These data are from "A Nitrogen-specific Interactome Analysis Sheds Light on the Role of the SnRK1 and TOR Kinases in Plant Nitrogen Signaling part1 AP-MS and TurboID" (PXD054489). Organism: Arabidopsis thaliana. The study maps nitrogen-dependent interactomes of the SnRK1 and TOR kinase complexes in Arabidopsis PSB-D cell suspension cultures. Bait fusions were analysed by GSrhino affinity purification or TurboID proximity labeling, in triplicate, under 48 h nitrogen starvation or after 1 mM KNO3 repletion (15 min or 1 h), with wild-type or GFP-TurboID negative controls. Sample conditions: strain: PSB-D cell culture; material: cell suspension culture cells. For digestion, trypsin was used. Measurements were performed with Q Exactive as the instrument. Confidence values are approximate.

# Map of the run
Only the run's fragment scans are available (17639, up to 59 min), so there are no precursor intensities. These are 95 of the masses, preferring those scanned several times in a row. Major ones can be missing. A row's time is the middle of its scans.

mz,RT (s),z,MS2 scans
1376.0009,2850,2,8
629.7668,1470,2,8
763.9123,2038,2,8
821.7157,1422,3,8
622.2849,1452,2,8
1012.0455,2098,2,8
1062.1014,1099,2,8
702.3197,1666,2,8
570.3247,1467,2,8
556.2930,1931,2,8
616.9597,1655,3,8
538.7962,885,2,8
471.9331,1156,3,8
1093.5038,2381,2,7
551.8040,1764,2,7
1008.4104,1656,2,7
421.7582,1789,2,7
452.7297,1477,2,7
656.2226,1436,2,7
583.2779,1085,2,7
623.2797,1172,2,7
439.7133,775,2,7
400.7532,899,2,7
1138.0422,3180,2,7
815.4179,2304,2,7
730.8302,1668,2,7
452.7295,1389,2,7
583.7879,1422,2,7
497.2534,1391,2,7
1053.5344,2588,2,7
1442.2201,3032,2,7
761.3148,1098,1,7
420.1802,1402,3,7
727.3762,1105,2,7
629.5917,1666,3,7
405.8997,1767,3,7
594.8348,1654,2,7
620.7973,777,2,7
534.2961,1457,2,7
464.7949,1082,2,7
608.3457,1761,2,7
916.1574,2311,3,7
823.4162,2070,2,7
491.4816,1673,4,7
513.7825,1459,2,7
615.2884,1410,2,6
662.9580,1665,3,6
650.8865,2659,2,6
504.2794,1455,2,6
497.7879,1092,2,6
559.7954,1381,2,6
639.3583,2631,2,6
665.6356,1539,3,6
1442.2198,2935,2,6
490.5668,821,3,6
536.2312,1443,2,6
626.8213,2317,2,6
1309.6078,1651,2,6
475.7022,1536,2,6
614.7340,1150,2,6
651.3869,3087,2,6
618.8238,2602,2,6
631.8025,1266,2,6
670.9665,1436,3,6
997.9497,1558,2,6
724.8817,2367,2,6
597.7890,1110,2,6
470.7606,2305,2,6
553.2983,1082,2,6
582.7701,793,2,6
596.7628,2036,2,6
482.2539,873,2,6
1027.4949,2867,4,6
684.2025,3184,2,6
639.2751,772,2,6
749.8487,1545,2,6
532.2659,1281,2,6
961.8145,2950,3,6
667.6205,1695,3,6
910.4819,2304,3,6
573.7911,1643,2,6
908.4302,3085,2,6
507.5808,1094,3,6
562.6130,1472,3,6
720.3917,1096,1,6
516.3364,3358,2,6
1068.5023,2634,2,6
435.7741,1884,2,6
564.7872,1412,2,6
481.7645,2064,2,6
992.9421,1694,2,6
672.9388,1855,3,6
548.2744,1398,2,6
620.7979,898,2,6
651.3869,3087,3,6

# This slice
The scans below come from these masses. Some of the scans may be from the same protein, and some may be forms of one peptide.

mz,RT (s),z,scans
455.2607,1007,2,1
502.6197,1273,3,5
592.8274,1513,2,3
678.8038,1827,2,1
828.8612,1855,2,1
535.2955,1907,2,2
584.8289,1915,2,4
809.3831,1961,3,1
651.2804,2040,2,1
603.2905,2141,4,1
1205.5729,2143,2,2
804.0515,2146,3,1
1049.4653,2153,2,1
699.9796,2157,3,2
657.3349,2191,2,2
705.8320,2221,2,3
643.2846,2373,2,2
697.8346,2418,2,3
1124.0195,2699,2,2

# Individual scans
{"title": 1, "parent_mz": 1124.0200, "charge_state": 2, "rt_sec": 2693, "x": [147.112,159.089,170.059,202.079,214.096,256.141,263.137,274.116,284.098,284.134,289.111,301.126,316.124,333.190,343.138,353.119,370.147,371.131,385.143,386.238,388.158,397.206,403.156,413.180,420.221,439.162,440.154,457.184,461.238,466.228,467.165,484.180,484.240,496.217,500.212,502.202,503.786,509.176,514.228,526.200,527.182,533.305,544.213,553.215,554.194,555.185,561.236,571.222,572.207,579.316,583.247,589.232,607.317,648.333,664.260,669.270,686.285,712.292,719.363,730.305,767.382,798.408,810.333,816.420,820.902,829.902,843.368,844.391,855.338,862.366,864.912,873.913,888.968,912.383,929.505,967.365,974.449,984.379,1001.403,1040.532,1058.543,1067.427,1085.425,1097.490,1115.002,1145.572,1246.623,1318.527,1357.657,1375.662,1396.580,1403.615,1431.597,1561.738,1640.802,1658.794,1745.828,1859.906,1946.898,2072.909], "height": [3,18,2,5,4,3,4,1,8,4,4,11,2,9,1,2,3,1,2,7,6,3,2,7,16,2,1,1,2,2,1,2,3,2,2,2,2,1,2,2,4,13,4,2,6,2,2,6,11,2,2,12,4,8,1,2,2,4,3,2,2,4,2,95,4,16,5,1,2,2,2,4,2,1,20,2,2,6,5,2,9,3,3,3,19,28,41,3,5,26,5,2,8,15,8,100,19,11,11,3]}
Possible identities:
* WNSNSPWETSELPADLSWK | 99%
What each peak is: 1658.794 [y14]; 816.420 [y7]; 1246.623 [y11]; 1145.572 [y10]; 1375.662 [y12]; 929.505 [y8]; 1745.828 [y15]; 1115.002 [precursor-H2O++]; 159.089 [a1]; 420.221 [y3]; 829.902 [y14++]; 1561.738 [y13]; 533.305 [y4]; 589.232 [b5]; 572.207 [b5-NH3]; 301.126 [b2]; 1946.898 [y17]; 1058.543 [y9]; 333.190 [y2]; 1431.597 [b12]; 284.098 [b2-NH3]; 648.333 [y5]; 413.180 [int(PWE)]; 388.158 [b3]; 984.379 [b8-NH3]; 571.222 [b5-H2O]; 202.079 [int(NS)]; 1001.403 [b8]; 1357.657 [y12-H2O]; 289.111 [int(SNS)]; 820.902 [y14-H2O++]; 798.408 [y7-H2O]; 719.363 [y6]; 1318.527 [b11]; 370.147 [b3-H2O]; 397.206 [int(LPAD)]; 1085.425 [b9-NH3]; 147.112 [y1]; 484.240 [int(PADLS)]; 855.338 [b7-NH3]; 502.202 [b4]; 514.228 [int(PWET)]; 316.124 [int(WE)]; 561.236 [a5]; 403.156 [int(NSNS)]; 500.212 [int(SPWE)]; 1040.532 [y9-H2O]; 686.285 [b6]; 1403.615 [a12]; 371.131 [b3-NH3]; 274.116 [int(SW)]

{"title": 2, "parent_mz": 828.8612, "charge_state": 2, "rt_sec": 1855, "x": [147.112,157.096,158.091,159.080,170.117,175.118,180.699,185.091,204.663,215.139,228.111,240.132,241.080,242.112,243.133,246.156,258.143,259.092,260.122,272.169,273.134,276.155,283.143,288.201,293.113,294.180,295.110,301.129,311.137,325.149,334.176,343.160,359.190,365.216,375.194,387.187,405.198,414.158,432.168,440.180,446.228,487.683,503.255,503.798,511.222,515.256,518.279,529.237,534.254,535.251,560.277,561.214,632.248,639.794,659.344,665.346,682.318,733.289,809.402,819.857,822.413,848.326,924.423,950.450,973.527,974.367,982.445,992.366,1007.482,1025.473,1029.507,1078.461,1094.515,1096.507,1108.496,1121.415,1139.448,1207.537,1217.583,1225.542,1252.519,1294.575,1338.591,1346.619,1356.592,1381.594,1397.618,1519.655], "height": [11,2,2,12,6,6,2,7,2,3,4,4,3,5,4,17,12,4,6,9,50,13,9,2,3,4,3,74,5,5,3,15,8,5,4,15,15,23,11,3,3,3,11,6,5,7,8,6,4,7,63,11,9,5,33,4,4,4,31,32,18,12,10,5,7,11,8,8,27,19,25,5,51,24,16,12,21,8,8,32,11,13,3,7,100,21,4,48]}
Possible identities:
* HYMEATDGSFIEEK | 99%
What each peak is: 1356.592 [y12]; 301.129 [b2]; 273.134 [a2]; 1519.655 [y13]; 1225.542 [y11]; 819.857 [precursor-H2O++]; 809.402 [y7]; 1007.482 [y9-H2O]; 1096.507 [y10]; 414.158 [b3-H2O]; 1139.448 [b10]; 1025.473 [y9]; 405.198 [y3]; 387.187 [y3-H2O]; 276.155 [y2]; 848.326 [b7]; 258.143 [y2-H2O]; 1121.415 [b10-H2O]; 432.168 [b3]; 974.367 [b9-H2O]; 147.112 [y1]; 561.214 [b4]; 1252.519 [b11]; 924.423 [y8]; 632.248 [b5]; 518.279 [y4]; 1207.537 [y11-H2O]; 992.366 [b9]; 665.346 [y5]; 243.133 [int(IE)]; 733.289 [b6]; 259.092 [int(EE)]; 1338.591 [y12-H2O]; 215.139 [int(IE-CO)]; 487.683 [b9-H2O++]; 241.080 [int(EE-H2O)]; 295.110 [int(YM)]

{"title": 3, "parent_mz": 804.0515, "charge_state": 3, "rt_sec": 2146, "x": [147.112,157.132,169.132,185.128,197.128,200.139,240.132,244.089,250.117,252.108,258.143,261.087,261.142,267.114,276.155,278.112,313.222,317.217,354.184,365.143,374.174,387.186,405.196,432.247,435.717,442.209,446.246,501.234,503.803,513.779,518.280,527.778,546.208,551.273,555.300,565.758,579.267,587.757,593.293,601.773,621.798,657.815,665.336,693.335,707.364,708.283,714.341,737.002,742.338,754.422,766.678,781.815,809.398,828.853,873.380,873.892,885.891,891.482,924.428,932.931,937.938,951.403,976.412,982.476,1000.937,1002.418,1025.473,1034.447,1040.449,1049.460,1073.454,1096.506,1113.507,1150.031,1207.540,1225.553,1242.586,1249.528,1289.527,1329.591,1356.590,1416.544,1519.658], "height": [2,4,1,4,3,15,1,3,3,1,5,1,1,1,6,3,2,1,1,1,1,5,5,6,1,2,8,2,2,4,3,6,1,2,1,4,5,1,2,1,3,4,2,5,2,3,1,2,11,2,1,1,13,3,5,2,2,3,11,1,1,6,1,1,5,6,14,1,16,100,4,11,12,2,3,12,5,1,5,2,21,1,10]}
Relative to scan 2, this peptide measures about 753.42 Da heavier. The peaks in common include scan 2's y4, y7, y8, y9, y10, y11, y12 and y13.
Possible identities:
* IAKPVMNHYMEATDGSFIEEK | 99%
What each peak is: 1049.460 [y18++]; 1356.590 [y12]; 1040.449 [y18-H2O++]; 200.139 [int(AK)]; 1025.473 [y9]; 809.398 [y7]; 1113.507 [y19++]; 1225.553 [y11]; 1096.506 [y10]; 924.428 [y8]; 1519.658 [y13]; 446.246 [b8++]; 527.778 [b9++]; 951.403 [y16++]; 276.155 [y2]; 405.196 [y3]; 1000.937 [y17++]; 579.267 [int(PVMNH)]; 387.186 [y3-H2O]; 258.143 [y2-H2O]; 693.335 [b12++]; 657.815 [b11++]; 185.128 [b2]; 157.132 [a2]; 518.280 [y4]; 891.482 [b8]; 197.128 [b4-NH3++]; 1207.540 [y11-H2O]; 828.853 [y14++]; 593.293 [b10++]; 754.422 [b7]; 313.222 [b3]; 442.209 [int(PVMN)]; 147.112 [y1]; 885.891 [y15++]; 261.087 [int(ME)]; 937.938 [b17-H2O++]; 252.108 [int(NH)]; 546.208 [int(MNHY)]

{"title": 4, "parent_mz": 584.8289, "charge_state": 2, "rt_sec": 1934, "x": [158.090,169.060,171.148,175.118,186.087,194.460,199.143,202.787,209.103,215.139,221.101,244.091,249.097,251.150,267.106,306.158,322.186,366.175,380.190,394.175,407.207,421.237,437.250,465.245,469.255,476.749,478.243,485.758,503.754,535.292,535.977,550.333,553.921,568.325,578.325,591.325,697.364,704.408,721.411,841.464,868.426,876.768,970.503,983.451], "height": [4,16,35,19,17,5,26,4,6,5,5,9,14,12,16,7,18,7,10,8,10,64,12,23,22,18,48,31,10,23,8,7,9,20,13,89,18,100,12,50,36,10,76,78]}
Possible identities:
* VVEHLIATMR | 99%
What each peak is: 704.408 [y6]; 591.325 [y5]; 970.503 [y8]; 421.237 [y7++]; 841.464 [y7]; 478.243 [y4]; 171.148 [a2]; 485.758 [y8++]; 199.143 [b2]; 465.245 [b4]; 535.292 [y9++]; 175.118 [y1]; 476.749 [y8-H2O++]; 267.106 [int(EH)]; 249.097 [int(EH-H2O)]; 578.325 [b5]; 437.250 [a4]; 251.150 [int(HL)]; 380.190 [int(EHL)]; 407.207 [y3]; 306.158 [y2]; 550.333 [a5]; 366.175 [int(VEH)]; 158.090 [y1-NH3]

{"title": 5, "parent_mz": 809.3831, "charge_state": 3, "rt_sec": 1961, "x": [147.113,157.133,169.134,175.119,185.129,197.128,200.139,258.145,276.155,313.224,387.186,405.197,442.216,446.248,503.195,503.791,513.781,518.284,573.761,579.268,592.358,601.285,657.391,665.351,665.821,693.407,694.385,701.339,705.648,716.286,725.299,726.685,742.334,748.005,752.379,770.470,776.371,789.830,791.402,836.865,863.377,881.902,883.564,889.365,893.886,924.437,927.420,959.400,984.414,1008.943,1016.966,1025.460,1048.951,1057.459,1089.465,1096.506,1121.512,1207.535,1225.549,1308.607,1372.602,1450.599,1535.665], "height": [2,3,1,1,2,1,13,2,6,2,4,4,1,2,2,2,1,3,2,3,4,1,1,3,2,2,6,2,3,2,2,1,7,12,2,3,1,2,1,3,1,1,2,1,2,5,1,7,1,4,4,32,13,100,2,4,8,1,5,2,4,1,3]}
Relative to scan 3, this peptide measures about 15.99 Da heavier. Shared peaks include scan 3's y1, y2, y3, y4, y8, y9, y10 and y11. Shifted by that mass, divided by the ion's charge: scan 3's b10++ to 601.285, b11++ to 665.821, b12++ to 701.339, y12 to 1372.602, y13 to 1535.665.
Possible identities:
* IAKPVMNHYM[Oxidation]EATDGSFIEEK | 99%
What each peak is: 1057.459 [y18++]; 1025.460 [y9]; 200.139 [int(AK)]; 1048.951 [y18-NH3++]; 1121.512 [y19++]; 959.400 [y16++]; 742.334 [int(PVMNHY)]; 276.155 [y2]; 924.437 [y8]; 1225.549 [y11]; 405.197 [y3]; 1008.943 [y17++]; 1096.506 [y10]; 1372.602 [y12]; 387.186 [y3-H2O]; 579.268 [int(PVMNH)]; 1535.665 [y13]; 836.865 [y14++]; 665.351 [y5]; 157.133 [a2]; 518.284 [y4]; 185.129 [b2]; 258.145 [y2-H2O]; 313.224 [b3]; 893.886 [y15++]; 752.379 [y6]; 446.248 [b8++]; 665.821 [b11++]; 701.339 [b12++]; 147.113 [y1]; 791.402 [y7-H2O]; 601.285 [b10++]; 1207.535 [y11-H2O]; 442.216 [int(PVMN)]; 197.128 [b4-NH3++]

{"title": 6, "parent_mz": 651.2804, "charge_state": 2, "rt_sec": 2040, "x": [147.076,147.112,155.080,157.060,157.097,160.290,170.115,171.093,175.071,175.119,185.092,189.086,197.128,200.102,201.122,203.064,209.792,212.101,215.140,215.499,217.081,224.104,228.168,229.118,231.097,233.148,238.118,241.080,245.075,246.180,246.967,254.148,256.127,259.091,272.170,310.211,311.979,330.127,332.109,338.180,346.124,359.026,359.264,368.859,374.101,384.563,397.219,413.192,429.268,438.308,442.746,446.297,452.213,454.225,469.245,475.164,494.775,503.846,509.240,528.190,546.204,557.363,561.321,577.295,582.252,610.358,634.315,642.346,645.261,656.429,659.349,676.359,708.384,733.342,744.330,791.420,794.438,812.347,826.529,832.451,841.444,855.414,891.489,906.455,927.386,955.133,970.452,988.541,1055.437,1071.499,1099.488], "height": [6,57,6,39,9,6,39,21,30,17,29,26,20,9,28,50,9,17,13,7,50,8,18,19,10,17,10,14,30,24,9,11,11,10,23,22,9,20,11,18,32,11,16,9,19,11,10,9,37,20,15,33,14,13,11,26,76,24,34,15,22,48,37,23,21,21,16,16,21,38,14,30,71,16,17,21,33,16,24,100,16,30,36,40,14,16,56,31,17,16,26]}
Possible identities:
* SDEDM[Oxidation]FDSIVK | 99%
What each peak is: 708.384 [y6]; 147.112 [y1]; 970.452 [y8]; 203.064 [b2]; 906.455 [y8-CH4SO]; 429.268 [y4-NH3]; 561.321 [y5]; 446.297 [y4]; 855.414 [y7]; 175.071 [a2]; 1099.488 [y9]; 246.180 [y2]; 228.168 [y2-H2O]; 359.264 [y3]; 332.109 [b3]

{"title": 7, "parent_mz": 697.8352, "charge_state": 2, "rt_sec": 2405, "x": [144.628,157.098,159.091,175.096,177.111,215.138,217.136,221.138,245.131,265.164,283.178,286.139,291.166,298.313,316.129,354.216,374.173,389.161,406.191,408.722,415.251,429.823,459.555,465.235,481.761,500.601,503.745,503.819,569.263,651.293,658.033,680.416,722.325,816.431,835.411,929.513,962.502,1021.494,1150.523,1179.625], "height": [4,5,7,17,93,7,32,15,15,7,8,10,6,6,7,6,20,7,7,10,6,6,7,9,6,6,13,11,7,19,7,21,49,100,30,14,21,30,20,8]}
Possible identities:
* MLEWLASASDGSK | 99%
What each peak is: 722.325 [y8]; 217.136 [a2]; 1021.494 [y10]; 835.411 [y9]; 374.173 [b3]; 1150.523 [y11]; 651.293 [y7]; 245.131 [b2]; 159.091 [Imm-W]; 389.161 [y4-NH3]; 406.191 [y4]; 291.166 [y3]

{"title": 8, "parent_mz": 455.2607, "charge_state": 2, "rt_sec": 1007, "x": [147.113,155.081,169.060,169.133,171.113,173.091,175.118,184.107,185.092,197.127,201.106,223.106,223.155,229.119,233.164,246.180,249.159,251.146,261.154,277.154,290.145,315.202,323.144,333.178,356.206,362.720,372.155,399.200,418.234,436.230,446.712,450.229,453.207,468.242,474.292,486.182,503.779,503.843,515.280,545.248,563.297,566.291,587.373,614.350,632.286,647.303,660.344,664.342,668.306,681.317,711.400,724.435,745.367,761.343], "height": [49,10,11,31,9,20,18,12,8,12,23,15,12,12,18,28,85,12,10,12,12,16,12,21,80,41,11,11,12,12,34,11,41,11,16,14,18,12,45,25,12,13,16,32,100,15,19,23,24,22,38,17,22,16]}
Possible identities:
* GQHIVEVK | 98%
What each peak is: 147.113 [y1]; 362.720 [y6++]; 246.180 [y2]; 664.342 [b6]; 724.435 [y6]; 474.292 [y4]; 587.373 [y5]; 647.303 [b6-NH3]; 323.144 [b3]; 436.230 [b4]; 418.234 [y7-NH3++]; 169.060 [b2-NH3]

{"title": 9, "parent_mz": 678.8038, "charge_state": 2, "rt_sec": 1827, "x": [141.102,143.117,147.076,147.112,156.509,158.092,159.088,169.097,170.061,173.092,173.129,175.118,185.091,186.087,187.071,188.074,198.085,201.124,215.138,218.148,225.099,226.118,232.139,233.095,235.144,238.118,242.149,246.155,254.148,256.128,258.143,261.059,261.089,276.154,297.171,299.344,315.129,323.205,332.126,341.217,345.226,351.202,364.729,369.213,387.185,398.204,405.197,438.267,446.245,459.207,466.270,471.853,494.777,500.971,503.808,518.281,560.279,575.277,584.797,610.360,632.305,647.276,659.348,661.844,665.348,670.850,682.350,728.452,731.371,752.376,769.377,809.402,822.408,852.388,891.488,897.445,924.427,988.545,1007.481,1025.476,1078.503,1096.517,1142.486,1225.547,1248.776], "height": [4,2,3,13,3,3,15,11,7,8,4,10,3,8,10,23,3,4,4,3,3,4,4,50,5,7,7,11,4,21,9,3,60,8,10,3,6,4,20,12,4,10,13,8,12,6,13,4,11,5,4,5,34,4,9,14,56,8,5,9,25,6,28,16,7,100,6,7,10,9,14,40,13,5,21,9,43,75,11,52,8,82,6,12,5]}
Relative to scan 2, this peptide measures about 300.11 Da lighter. Shared peaks include that scan's y3, y4, y5, y7, y8, y9, y10 and y11. Shifted by that mass: that scan's b5 to 332.126 (b3 here).
Possible identities:
* MEATDGSFIEEK | 99%
What each peak is: 1096.517 [y10]; 261.089 [b2]; 1025.476 [y9]; 233.095 [a2]; 924.427 [y8]; 809.402 [y7]; 332.126 [b3]; 518.281 [y4]; 405.197 [y3]; 147.112 [y1]; 1225.547 [y11]; 387.185 [y3-H2O]; 752.376 [y6]; 258.143 [y2-H2O]; 1078.503 [y10-H2O]; 276.154 [y2]; 665.348 [y5]

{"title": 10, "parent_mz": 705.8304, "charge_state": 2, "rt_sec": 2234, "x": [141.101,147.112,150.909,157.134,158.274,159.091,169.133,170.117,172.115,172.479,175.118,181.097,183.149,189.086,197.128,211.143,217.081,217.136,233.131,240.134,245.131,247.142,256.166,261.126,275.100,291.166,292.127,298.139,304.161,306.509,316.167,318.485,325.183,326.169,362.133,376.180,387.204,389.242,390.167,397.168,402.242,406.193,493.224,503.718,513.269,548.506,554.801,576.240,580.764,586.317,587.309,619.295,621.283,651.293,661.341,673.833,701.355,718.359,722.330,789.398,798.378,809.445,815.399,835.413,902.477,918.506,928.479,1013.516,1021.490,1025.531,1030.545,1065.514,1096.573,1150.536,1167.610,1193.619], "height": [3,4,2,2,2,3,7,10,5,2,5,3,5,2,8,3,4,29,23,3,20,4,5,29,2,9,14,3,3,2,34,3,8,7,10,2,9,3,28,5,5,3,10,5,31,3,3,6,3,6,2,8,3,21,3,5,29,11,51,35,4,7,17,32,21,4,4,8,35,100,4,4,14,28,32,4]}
Against scan 7, the neutral mass is about 15.99 Da heavier. Shared peaks include scan 7's y3, y4, y7, y8, y9, y10 and y11. Moved by the same mass: scan 7's b2 to 261.126, b3 to 390.167.
Possible identities:
* M[Oxidation]LEWLASASDGSK | 99%
What each peak is: 722.330 [y8]; 1021.490 [y10]; 835.413 [y9]; 261.126 [b2]; 390.167 [b3]; 1150.536 [y11]; 233.131 [a2]; 651.293 [y7]; 493.224 [y5]; 291.166 [y3]; 197.128 [b2-CH4SO]; 326.169 [b3-CH4SO]; 673.833 [precursor-CH4SO++]; 147.112 [y1]; 159.091 [Imm-W]; 406.193 [y4]

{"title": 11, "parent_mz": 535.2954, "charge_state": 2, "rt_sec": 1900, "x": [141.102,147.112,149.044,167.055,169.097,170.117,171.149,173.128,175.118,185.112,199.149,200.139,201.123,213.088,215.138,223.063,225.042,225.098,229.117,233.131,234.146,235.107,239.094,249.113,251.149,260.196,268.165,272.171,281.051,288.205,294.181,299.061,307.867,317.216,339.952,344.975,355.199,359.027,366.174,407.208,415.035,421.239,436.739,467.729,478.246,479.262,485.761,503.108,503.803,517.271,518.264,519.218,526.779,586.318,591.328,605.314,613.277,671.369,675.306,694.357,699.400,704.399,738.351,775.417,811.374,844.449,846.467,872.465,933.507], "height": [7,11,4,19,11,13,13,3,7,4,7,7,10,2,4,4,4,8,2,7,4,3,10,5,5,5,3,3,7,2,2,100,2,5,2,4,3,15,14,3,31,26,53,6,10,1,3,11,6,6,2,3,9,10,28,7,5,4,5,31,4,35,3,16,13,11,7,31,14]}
Relative to scan 4, this peptide measures about 99.07 Da lighter. The peaks in common include scan 4's y1, y3, y4, y5, y7++ and y8++. Moved by the same mass: that scan's b4 to 366.174 (b3 here), b5 to 479.262 (b4 here).
Possible identities:
* VEHLIATMR | 99%
What each peak is: 591.328 [y5]; 421.239 [y7++]; 366.174 [b3]; 201.123 [a2]; 478.246 [y4]; 526.779 [precursor-NH3++]; 175.118 [y1]; 485.761 [y8++]; 407.208 [y3]; 229.117 [b2]; 479.262 [b4]

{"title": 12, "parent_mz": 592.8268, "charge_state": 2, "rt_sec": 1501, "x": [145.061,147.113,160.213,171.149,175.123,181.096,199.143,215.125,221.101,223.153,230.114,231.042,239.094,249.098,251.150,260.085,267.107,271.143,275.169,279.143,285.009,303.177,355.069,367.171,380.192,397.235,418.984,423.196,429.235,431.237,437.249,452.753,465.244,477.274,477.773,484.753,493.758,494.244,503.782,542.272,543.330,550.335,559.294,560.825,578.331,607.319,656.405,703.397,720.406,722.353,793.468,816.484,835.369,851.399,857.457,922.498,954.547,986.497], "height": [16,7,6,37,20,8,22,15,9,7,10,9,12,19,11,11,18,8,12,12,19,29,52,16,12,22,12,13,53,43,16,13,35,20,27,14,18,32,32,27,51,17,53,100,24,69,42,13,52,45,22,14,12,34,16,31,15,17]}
Compared with scan 4, this peptide measures about 16.00 Da heavier. The peaks in common include scan 4's b2, b4 and b5. Moved by the same mass: scan 4's y3 to 423.196, y4 to 494.244, y5 to 607.319, y6 to 720.406, y7 to 857.457.
Possible identities:
* VVEHLIATM[Oxidation]R | 99%
What each peak is: 560.825 [precursor-CH4SO++]; 607.319 [y5]; 429.235 [y7++]; 720.406 [y6]; 656.405 [y6-CH4SO]; 171.149 [a2]; 465.244 [b4]; 494.244 [y4]; 578.331 [b5]; 793.468 [y7-CH4SO]; 199.143 [b2]; 397.235 [y7-CH4SO++]; 493.758 [y8++]; 550.335 [a5]; 986.497 [y8]; 437.249 [a4]; 857.457 [y7]; 484.753 [y8-H2O++]; 423.196 [y3]; 380.192 [int(EHL)]
Apparently also in the isolation window: TQHLVSLEGAK, charge 2, m/z 591.83; its peaks: 147.113 [y1]; 230.114 [b2]; 275.169 [y3]; 367.171 [b3]; 703.397 [y7]; 816.484 [y8]

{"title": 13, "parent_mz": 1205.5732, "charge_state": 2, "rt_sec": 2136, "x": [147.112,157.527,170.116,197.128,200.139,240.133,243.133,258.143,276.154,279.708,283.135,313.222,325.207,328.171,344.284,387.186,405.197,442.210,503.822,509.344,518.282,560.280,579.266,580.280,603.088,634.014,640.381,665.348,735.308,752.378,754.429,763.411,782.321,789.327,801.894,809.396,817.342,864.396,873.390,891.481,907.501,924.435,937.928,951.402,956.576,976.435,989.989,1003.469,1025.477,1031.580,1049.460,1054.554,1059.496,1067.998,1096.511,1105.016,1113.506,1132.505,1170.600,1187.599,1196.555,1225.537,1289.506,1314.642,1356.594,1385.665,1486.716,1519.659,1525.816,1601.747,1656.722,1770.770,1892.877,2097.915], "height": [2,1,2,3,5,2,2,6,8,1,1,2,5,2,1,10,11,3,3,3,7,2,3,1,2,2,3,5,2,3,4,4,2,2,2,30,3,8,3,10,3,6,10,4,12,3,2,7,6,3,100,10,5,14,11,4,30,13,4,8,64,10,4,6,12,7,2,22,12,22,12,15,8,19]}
Same neutral mass as scan 3, in a different charge state and at about the same time. The peaks in common include scan 3's y9, y10, y11, y12, y13, y16++, y18++ and y19++.
Possible identities:
* IAKPVMNHYMEATDGSFIEEK | 99%
What each peak is: 1049.460 [y18++]; 1196.555 [precursor-H2O++]; 809.396 [y7]; 1113.506 [y19++]; 1519.659 [y13]; 1601.747 [b14]; 2097.915 [y18]; 1770.770 [y15]; 1067.998 [b19++]; 1132.505 [b20++]; 1656.722 [y14]; 1356.594 [y12]; 1096.511 [y10]; 405.197 [y3]; 387.186 [y3-H2O]; 1054.554 [b9]; 891.481 [b8]; 937.928 [b17-H2O++]; 1225.537 [y11]; 1892.877 [b17]; 276.154 [y2]; 864.396 [b16-H2O++]; 1385.665 [b12]; 1003.469 [b18++]; 518.282 [y4]; 1025.477 [y9]; 1314.642 [b11]; 924.435 [y8]; 258.143 [y2-H2O]; 665.348 [y5]; 1059.496 [b19-NH3++]; 200.139 [int(AK)]; 1105.016 [y19-NH3++]; 754.429 [b7]; 951.402 [y16++]; 873.390 [b16++]; 752.378 [y6]; 509.344 [b5]; 640.381 [b6]; 442.210 [int(PVMN)]; 197.128 [int(PV)]; 579.266 [int(PVMNH)]; 147.112 [y1]; 313.222 [b3]; 1486.716 [b13]; 243.133 [int(IE)]; 328.171 [int(PVM)]

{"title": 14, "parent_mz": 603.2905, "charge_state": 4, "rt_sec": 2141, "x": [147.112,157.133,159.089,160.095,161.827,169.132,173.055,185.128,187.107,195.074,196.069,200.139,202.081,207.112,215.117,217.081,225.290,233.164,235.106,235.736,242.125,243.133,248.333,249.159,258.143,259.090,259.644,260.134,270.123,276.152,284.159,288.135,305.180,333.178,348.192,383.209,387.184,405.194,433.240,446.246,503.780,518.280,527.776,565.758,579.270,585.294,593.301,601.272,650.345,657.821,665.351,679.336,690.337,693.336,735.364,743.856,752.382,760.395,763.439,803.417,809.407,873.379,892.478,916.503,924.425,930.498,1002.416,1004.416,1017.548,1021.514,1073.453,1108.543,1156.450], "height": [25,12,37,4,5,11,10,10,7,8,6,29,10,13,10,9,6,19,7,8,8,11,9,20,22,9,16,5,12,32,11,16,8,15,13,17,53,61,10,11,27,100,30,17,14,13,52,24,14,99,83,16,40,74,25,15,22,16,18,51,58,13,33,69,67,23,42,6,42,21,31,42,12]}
Same neutral mass as scan 3, at another charge and at about the same time. Shared peaks include that scan's b11++, b12++, y1, y2, y3, y4, y7 and y8.
Possible identities:
* IAKPVMNHYMEATDGSFIEEK | 99%
What each peak is: 518.280 [y4]; 657.821 [b11++]; 665.351 [y5]; 693.336 [b12++]; 924.425 [y8]; 405.194 [y3]; 809.407 [y7]; 387.184 [y3-H2O]; 593.301 [b10++]; 276.152 [y2]; 527.776 [b9++]; 200.139 [int(AK)]; 735.364 [y6-NH3]; 147.112 [y1]; 258.143 [y2-H2O]; 752.382 [y6]; 259.644 [y4++]; 743.856 [b13++]; 333.178 [y5++]; 579.270 [int(PVMNH)]; 207.112 [int(SF-CO)]; 348.192 [int(SFI)]; 157.133 [a2]; 446.246 [b8++]; 243.133 [int(IE)]; 185.128 [b2]; 173.055 [int(DG)]; 217.081 [int(TD)]; 259.090 [int(EE)]; 235.106 [int(SF)]

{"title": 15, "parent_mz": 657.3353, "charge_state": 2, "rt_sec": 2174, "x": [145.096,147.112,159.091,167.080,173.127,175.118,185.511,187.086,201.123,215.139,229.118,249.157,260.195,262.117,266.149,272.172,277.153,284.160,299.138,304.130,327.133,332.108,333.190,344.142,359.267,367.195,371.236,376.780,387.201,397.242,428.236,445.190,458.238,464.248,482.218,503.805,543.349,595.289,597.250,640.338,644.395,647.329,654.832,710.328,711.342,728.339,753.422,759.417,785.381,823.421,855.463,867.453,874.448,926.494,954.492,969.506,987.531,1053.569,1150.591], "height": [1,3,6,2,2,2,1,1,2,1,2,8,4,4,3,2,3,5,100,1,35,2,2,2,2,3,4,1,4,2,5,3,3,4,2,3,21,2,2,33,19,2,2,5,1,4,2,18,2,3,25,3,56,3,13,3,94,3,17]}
Possible identities:
* YYLDDTPSVIK | 99%
What each peak is: 299.138 [a2]; 987.531 [y9]; 874.448 [y8]; 327.133 [b2]; 543.349 [y5]; 644.395 [y6]; 759.417 [y7]; 1150.591 [y10]; 249.157 [int(YL-CO)]; 284.160 [int(PSV)]; 260.195 [y2]; 147.112 [y1]; 266.149 [int(PSV-H2O)]; 445.190 [int(LDDT)]; 277.153 [int(YL)]; 397.242 [int(PSVI)]; 332.108 [int(DDT)]; 229.118 [int(LD)]; 201.123 [int(LD-CO)]; 344.142 [int(LDD)]; 359.267 [y3]

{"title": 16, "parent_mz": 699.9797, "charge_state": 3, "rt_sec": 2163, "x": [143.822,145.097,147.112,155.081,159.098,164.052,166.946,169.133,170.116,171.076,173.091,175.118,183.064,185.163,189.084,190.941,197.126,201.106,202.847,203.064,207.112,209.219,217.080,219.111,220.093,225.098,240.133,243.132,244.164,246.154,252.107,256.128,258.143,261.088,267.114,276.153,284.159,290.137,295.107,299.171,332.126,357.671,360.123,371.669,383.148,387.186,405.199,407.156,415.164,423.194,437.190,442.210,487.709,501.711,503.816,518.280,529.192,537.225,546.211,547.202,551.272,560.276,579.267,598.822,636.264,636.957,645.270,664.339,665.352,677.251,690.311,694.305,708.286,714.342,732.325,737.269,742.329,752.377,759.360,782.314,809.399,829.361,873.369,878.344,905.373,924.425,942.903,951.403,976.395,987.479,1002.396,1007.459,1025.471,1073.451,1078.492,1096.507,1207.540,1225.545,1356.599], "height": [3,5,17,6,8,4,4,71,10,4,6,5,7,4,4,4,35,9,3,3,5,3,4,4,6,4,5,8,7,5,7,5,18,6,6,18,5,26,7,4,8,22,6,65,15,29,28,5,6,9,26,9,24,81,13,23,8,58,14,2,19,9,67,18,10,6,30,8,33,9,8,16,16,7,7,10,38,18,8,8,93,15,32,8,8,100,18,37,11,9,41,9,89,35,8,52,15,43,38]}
Relative to scan 13, this peptide measures about 312.21 Da lighter. Shared peaks include that scan's y6, y7, y8, y9, y10, y11, y12 and y16++. Shifted by that mass: scan 13's b5 to 197.126 (b2 here), b7 to 442.210 (b4 here), b8 to 579.267 (b5 here), b9 to 742.329 (b6 here), b12 to 1073.451 (b9 here).
Possible identities:
* PVMNHYMEATDGSFIEEK | 99%
What each peak is: 924.425 [y8]; 809.399 [y7]; 1025.471 [y9]; 501.711 [b8++]; 169.133 [a2]; 579.267 [b5]; 371.669 [b6++]; 537.225 [b9++]; 1096.507 [y10]; 1225.545 [y11]; 1002.396 [b8]; 1356.599 [y12]; 742.329 [b6]; 951.403 [y16++]; 1073.451 [b9]; 197.126 [b2]; 665.352 [y5]; 873.369 [b7]; 645.270 [b11++]; 387.186 [y3-H2O]; 405.199 [y3]; 290.137 [b5++]; 437.190 [b7++]; 518.280 [y4]; 551.272 [a5]; 258.143 [y2-H2O]; 942.903 [y16-NH3++]; 752.377 [y6]; 276.153 [y2]; 147.112 [y1]; 708.286 [b13-H2O++]; 694.305 [precursor-NH3+++]; 383.148 [int(MNH)]; 1207.540 [y11-H2O]; 546.211 [int(MNHY)]; 976.395 [b17++]; 636.264 [b11-H2O++]; 1007.459 [y9-H2O]; 442.210 [b4]; 243.132 [int(IE)]; 1078.492 [y10-H2O]; 782.314 [b14-NH3++]; 332.126 [int(MEA)]; 295.107 [int(YM)]; 252.107 [int(NH)]; 155.081 [int(AT-H2O)]; 267.114 [int(YM-CO)]; 261.088 [int(ME)]; 173.091 [int(AT)]; 145.097 [int(AT-CO)]; 407.156 [int(DGSF)]; 189.084 [int(TD-CO)]; 217.080 [int(TD)]

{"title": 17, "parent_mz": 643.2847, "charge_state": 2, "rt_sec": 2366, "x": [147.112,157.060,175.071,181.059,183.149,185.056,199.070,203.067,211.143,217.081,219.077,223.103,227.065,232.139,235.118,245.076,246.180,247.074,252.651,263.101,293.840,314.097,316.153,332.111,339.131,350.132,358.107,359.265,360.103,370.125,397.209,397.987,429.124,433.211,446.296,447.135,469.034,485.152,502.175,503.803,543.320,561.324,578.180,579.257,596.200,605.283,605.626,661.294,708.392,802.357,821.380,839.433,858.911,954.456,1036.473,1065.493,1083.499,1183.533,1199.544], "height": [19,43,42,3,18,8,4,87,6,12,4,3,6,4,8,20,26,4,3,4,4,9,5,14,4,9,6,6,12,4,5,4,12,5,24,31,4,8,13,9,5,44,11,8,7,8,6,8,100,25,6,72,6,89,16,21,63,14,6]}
Relative to scan 6, this peptide measures about 15.99 Da lighter. Recurring here: that scan's b2, b3, y1, y2, y3, y4, y5 and y6. Shifted by that mass: scan 6's y7 to 839.433, y8 to 954.456, y9 to 1083.499.
Possible identities:
* SDEDMFDSIVK | 99%
What each peak is: 708.392 [y6]; 954.456 [y8]; 203.067 [b2]; 839.433 [y7]; 1083.499 [y9]; 561.324 [y5]; 175.071 [a2]; 447.135 [b4]; 246.180 [y2]; 446.296 [y4]; 1065.493 [y9-H2O]; 245.076 [int(DE)]; 147.112 [y1]; 332.111 [b3]; 217.081 [int(DE-CO)]; 429.124 [b4-H2O]; 360.103 [int(DED)]; 578.180 [b5]; 314.097 [b3-H2O]; 350.132 [int(FDS)]; 185.056 [b2-H2O]; 359.265 [y3]; 227.065 [int(DE-H2O)]; 543.320 [y5-H2O]; 247.074 [int(DM)]; 263.101 [int(FD)]
Apparently also in the isolation window: IPIGEPHFSQLESMEGR, charge 3, m/z 642.98; its peaks: 211.143 [b2]; 232.139 [y2]; 579.257 [y5]; 821.380 [y7]; 1036.473 [y9]; 1183.533 [y10]

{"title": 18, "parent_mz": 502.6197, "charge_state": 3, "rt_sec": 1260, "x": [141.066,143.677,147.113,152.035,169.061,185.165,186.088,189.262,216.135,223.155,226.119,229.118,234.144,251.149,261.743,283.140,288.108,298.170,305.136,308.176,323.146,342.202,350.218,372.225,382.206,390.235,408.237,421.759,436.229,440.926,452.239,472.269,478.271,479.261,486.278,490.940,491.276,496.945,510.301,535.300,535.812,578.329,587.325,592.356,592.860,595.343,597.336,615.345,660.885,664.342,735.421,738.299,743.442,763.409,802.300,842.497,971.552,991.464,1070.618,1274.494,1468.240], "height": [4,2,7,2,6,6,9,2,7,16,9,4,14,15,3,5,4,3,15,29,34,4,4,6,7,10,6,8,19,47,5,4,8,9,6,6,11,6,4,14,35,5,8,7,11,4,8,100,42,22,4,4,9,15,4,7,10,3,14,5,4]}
Compared with scan 8, the neutral mass is about 596.33 Da heavier. The peaks in common include that scan's b3, b4, b6 and y1. Shifted by that mass, divided by the ion's charge: that scan's y2 to 842.497 (y8 here), y4 to 1070.618 (y10 here), y6++ to 660.885 (y12++ here).
Possible identities:
* GQHIVEVKPQGVSK | 99%
What each peak is: 615.345 [y6]; 440.926 [y12+++]; 660.885 [y12++]; 535.812 [y10++]; 323.146 [b3]; 308.176 [y6++]; 664.342 [b6]; 436.229 [b4]; 223.155 [int(HI-CO)]; 251.149 [int(HI)]; 763.409 [b7]; 305.136 [b3-H2O]; 535.300 [b5]; 1070.618 [y10]; 234.144 [y2]; 390.235 [y4]; 971.552 [y9]; 743.442 [y7]; 479.261 [int(HIVE)]; 226.119 [int(PQ)]; 186.088 [b2]; 421.759 [y8++]; 587.325 [b11++]; 597.336 [y6-H2O]; 216.135 [y2-H2O]; 592.356 [y11++]; 382.206 [b7++]; 842.497 [y8]; 147.113 [y1]; 486.278 [y9++]; 496.945 [precursor-NH3+++]; 372.225 [y7++]; 169.061 [b2-NH3]; 408.237 [a4]; 283.140 [int(PQG)]; 229.118 [int(VE)]; 350.218 [int(HIV)]; 342.202 [int(IVE)]

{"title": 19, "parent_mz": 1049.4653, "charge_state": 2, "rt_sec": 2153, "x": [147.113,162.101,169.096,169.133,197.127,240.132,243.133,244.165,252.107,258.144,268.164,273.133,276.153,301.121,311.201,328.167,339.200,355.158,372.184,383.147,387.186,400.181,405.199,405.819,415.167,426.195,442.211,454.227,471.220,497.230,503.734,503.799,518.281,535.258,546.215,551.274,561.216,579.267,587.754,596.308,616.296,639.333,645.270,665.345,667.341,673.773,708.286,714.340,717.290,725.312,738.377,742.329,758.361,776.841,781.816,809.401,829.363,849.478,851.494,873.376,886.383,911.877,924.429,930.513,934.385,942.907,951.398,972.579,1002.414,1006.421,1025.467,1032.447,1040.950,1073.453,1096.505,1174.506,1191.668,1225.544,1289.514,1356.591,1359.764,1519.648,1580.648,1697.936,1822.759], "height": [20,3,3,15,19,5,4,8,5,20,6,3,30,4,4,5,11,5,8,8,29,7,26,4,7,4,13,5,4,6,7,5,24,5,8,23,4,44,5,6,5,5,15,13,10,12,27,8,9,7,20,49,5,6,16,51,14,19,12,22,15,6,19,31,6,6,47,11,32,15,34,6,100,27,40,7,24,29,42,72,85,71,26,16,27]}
Same neutral mass as scan 16, at another charge and at about the same time. Shared peaks include that scan's y5, y7, y8, y9, y10, y11, y12 and y16++.
Possible identities:
* PVMNHYMEATDGSFIEEK | 99%
What each peak is: 1040.950 [precursor-NH3++]; 1356.591 [y12]; 1519.648 [y13]; 809.401 [y7]; 742.329 [b6]; 951.398 [y16++]; 579.267 [b5]; 1289.514 [b11]; 1096.505 [y10]; 1025.467 [y9]; 1002.414 [b8]; 276.153 [y2]; 387.186 [y3-H2O]; 1225.544 [y11]; 1073.453 [b9]; 1822.759 [b16]; 708.286 [b13-H2O++]; 405.199 [y3]; 1580.648 [b14]; 518.281 [y4]; 551.274 [a5]; 873.376 [b7]; 258.144 [y2-H2O]; 147.113 [y1]; 197.127 [b2]; 924.429 [y8]; 781.816 [b14-H2O++]; 169.133 [a2]; 645.270 [b11++]; 665.345 [y5]; 442.211 [b4]; 673.773 [b12++]; 717.290 [b13++]; 714.340 [a6]; 383.147 [int(MNH)]; 725.312 [b6-NH3]; 1174.506 [b10]; 415.167 [int(NHY)]; 942.907 [y16-NH3++]; 911.877 [b16++]; 587.754 [b10++]; 328.167 [b3]; 252.107 [int(NH)]; 243.133 [int(IE)]

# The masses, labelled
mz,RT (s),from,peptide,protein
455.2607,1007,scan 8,GQHIVEVK,TPS11 (or a close relative)
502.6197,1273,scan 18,GQHIVEVKPQGVSK,TPS11 (or a close relative)
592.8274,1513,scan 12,VVEHLIATM[Oxidation]R,TPS11
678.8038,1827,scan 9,MEATDGSFIEEK,TPS11
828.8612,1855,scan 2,HYMEATDGSFIEEK,TPS11
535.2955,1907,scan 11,VEHLIATMR,TPS11
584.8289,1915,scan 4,VVEHLIATMR,TPS11
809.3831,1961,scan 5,IAKPVMNHYM[Oxidation]EATDGSFIEEK,TPS11
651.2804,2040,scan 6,SDEDM[Oxidation]FDSIVK,TPS11
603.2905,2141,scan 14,IAKPVMNHYMEATDGSFIEEK,TPS11
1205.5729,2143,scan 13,IAKPVMNHYMEATDGSFIEEK,TPS11
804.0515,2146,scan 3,IAKPVMNHYMEATDGSFIEEK,TPS11
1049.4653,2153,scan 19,PVMNHYMEATDGSFIEEK,TPS11
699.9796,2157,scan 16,PVMNHYMEATDGSFIEEK,TPS11
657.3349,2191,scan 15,YYLDDTPSVIK,TPS11
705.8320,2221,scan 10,M[Oxidation]LEWLASASDGSK,TPS11
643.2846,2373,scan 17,SDEDMFDSIVK,TPS11
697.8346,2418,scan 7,MLEWLASASDGSK,TPS11
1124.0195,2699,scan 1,WNSNSPWETSELPADLSWK,TPS11

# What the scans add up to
- Scans 1, 2, 3, 4, 5, 6, 7, 8, 9, 10, 11, 12, 13, 14, 15, 16, 17, 18 and 19: 12 peptides of Probable alpha,alpha-trehalose-phosphate synthase [UDP-forming] 11 (TPS11, Q9ZV48). These scans cover residues 656-674, 676-696, 737-750, 753-762, 780-790 and 816-839 of its 862 residues. 2 of the peptides could also come from a close relative.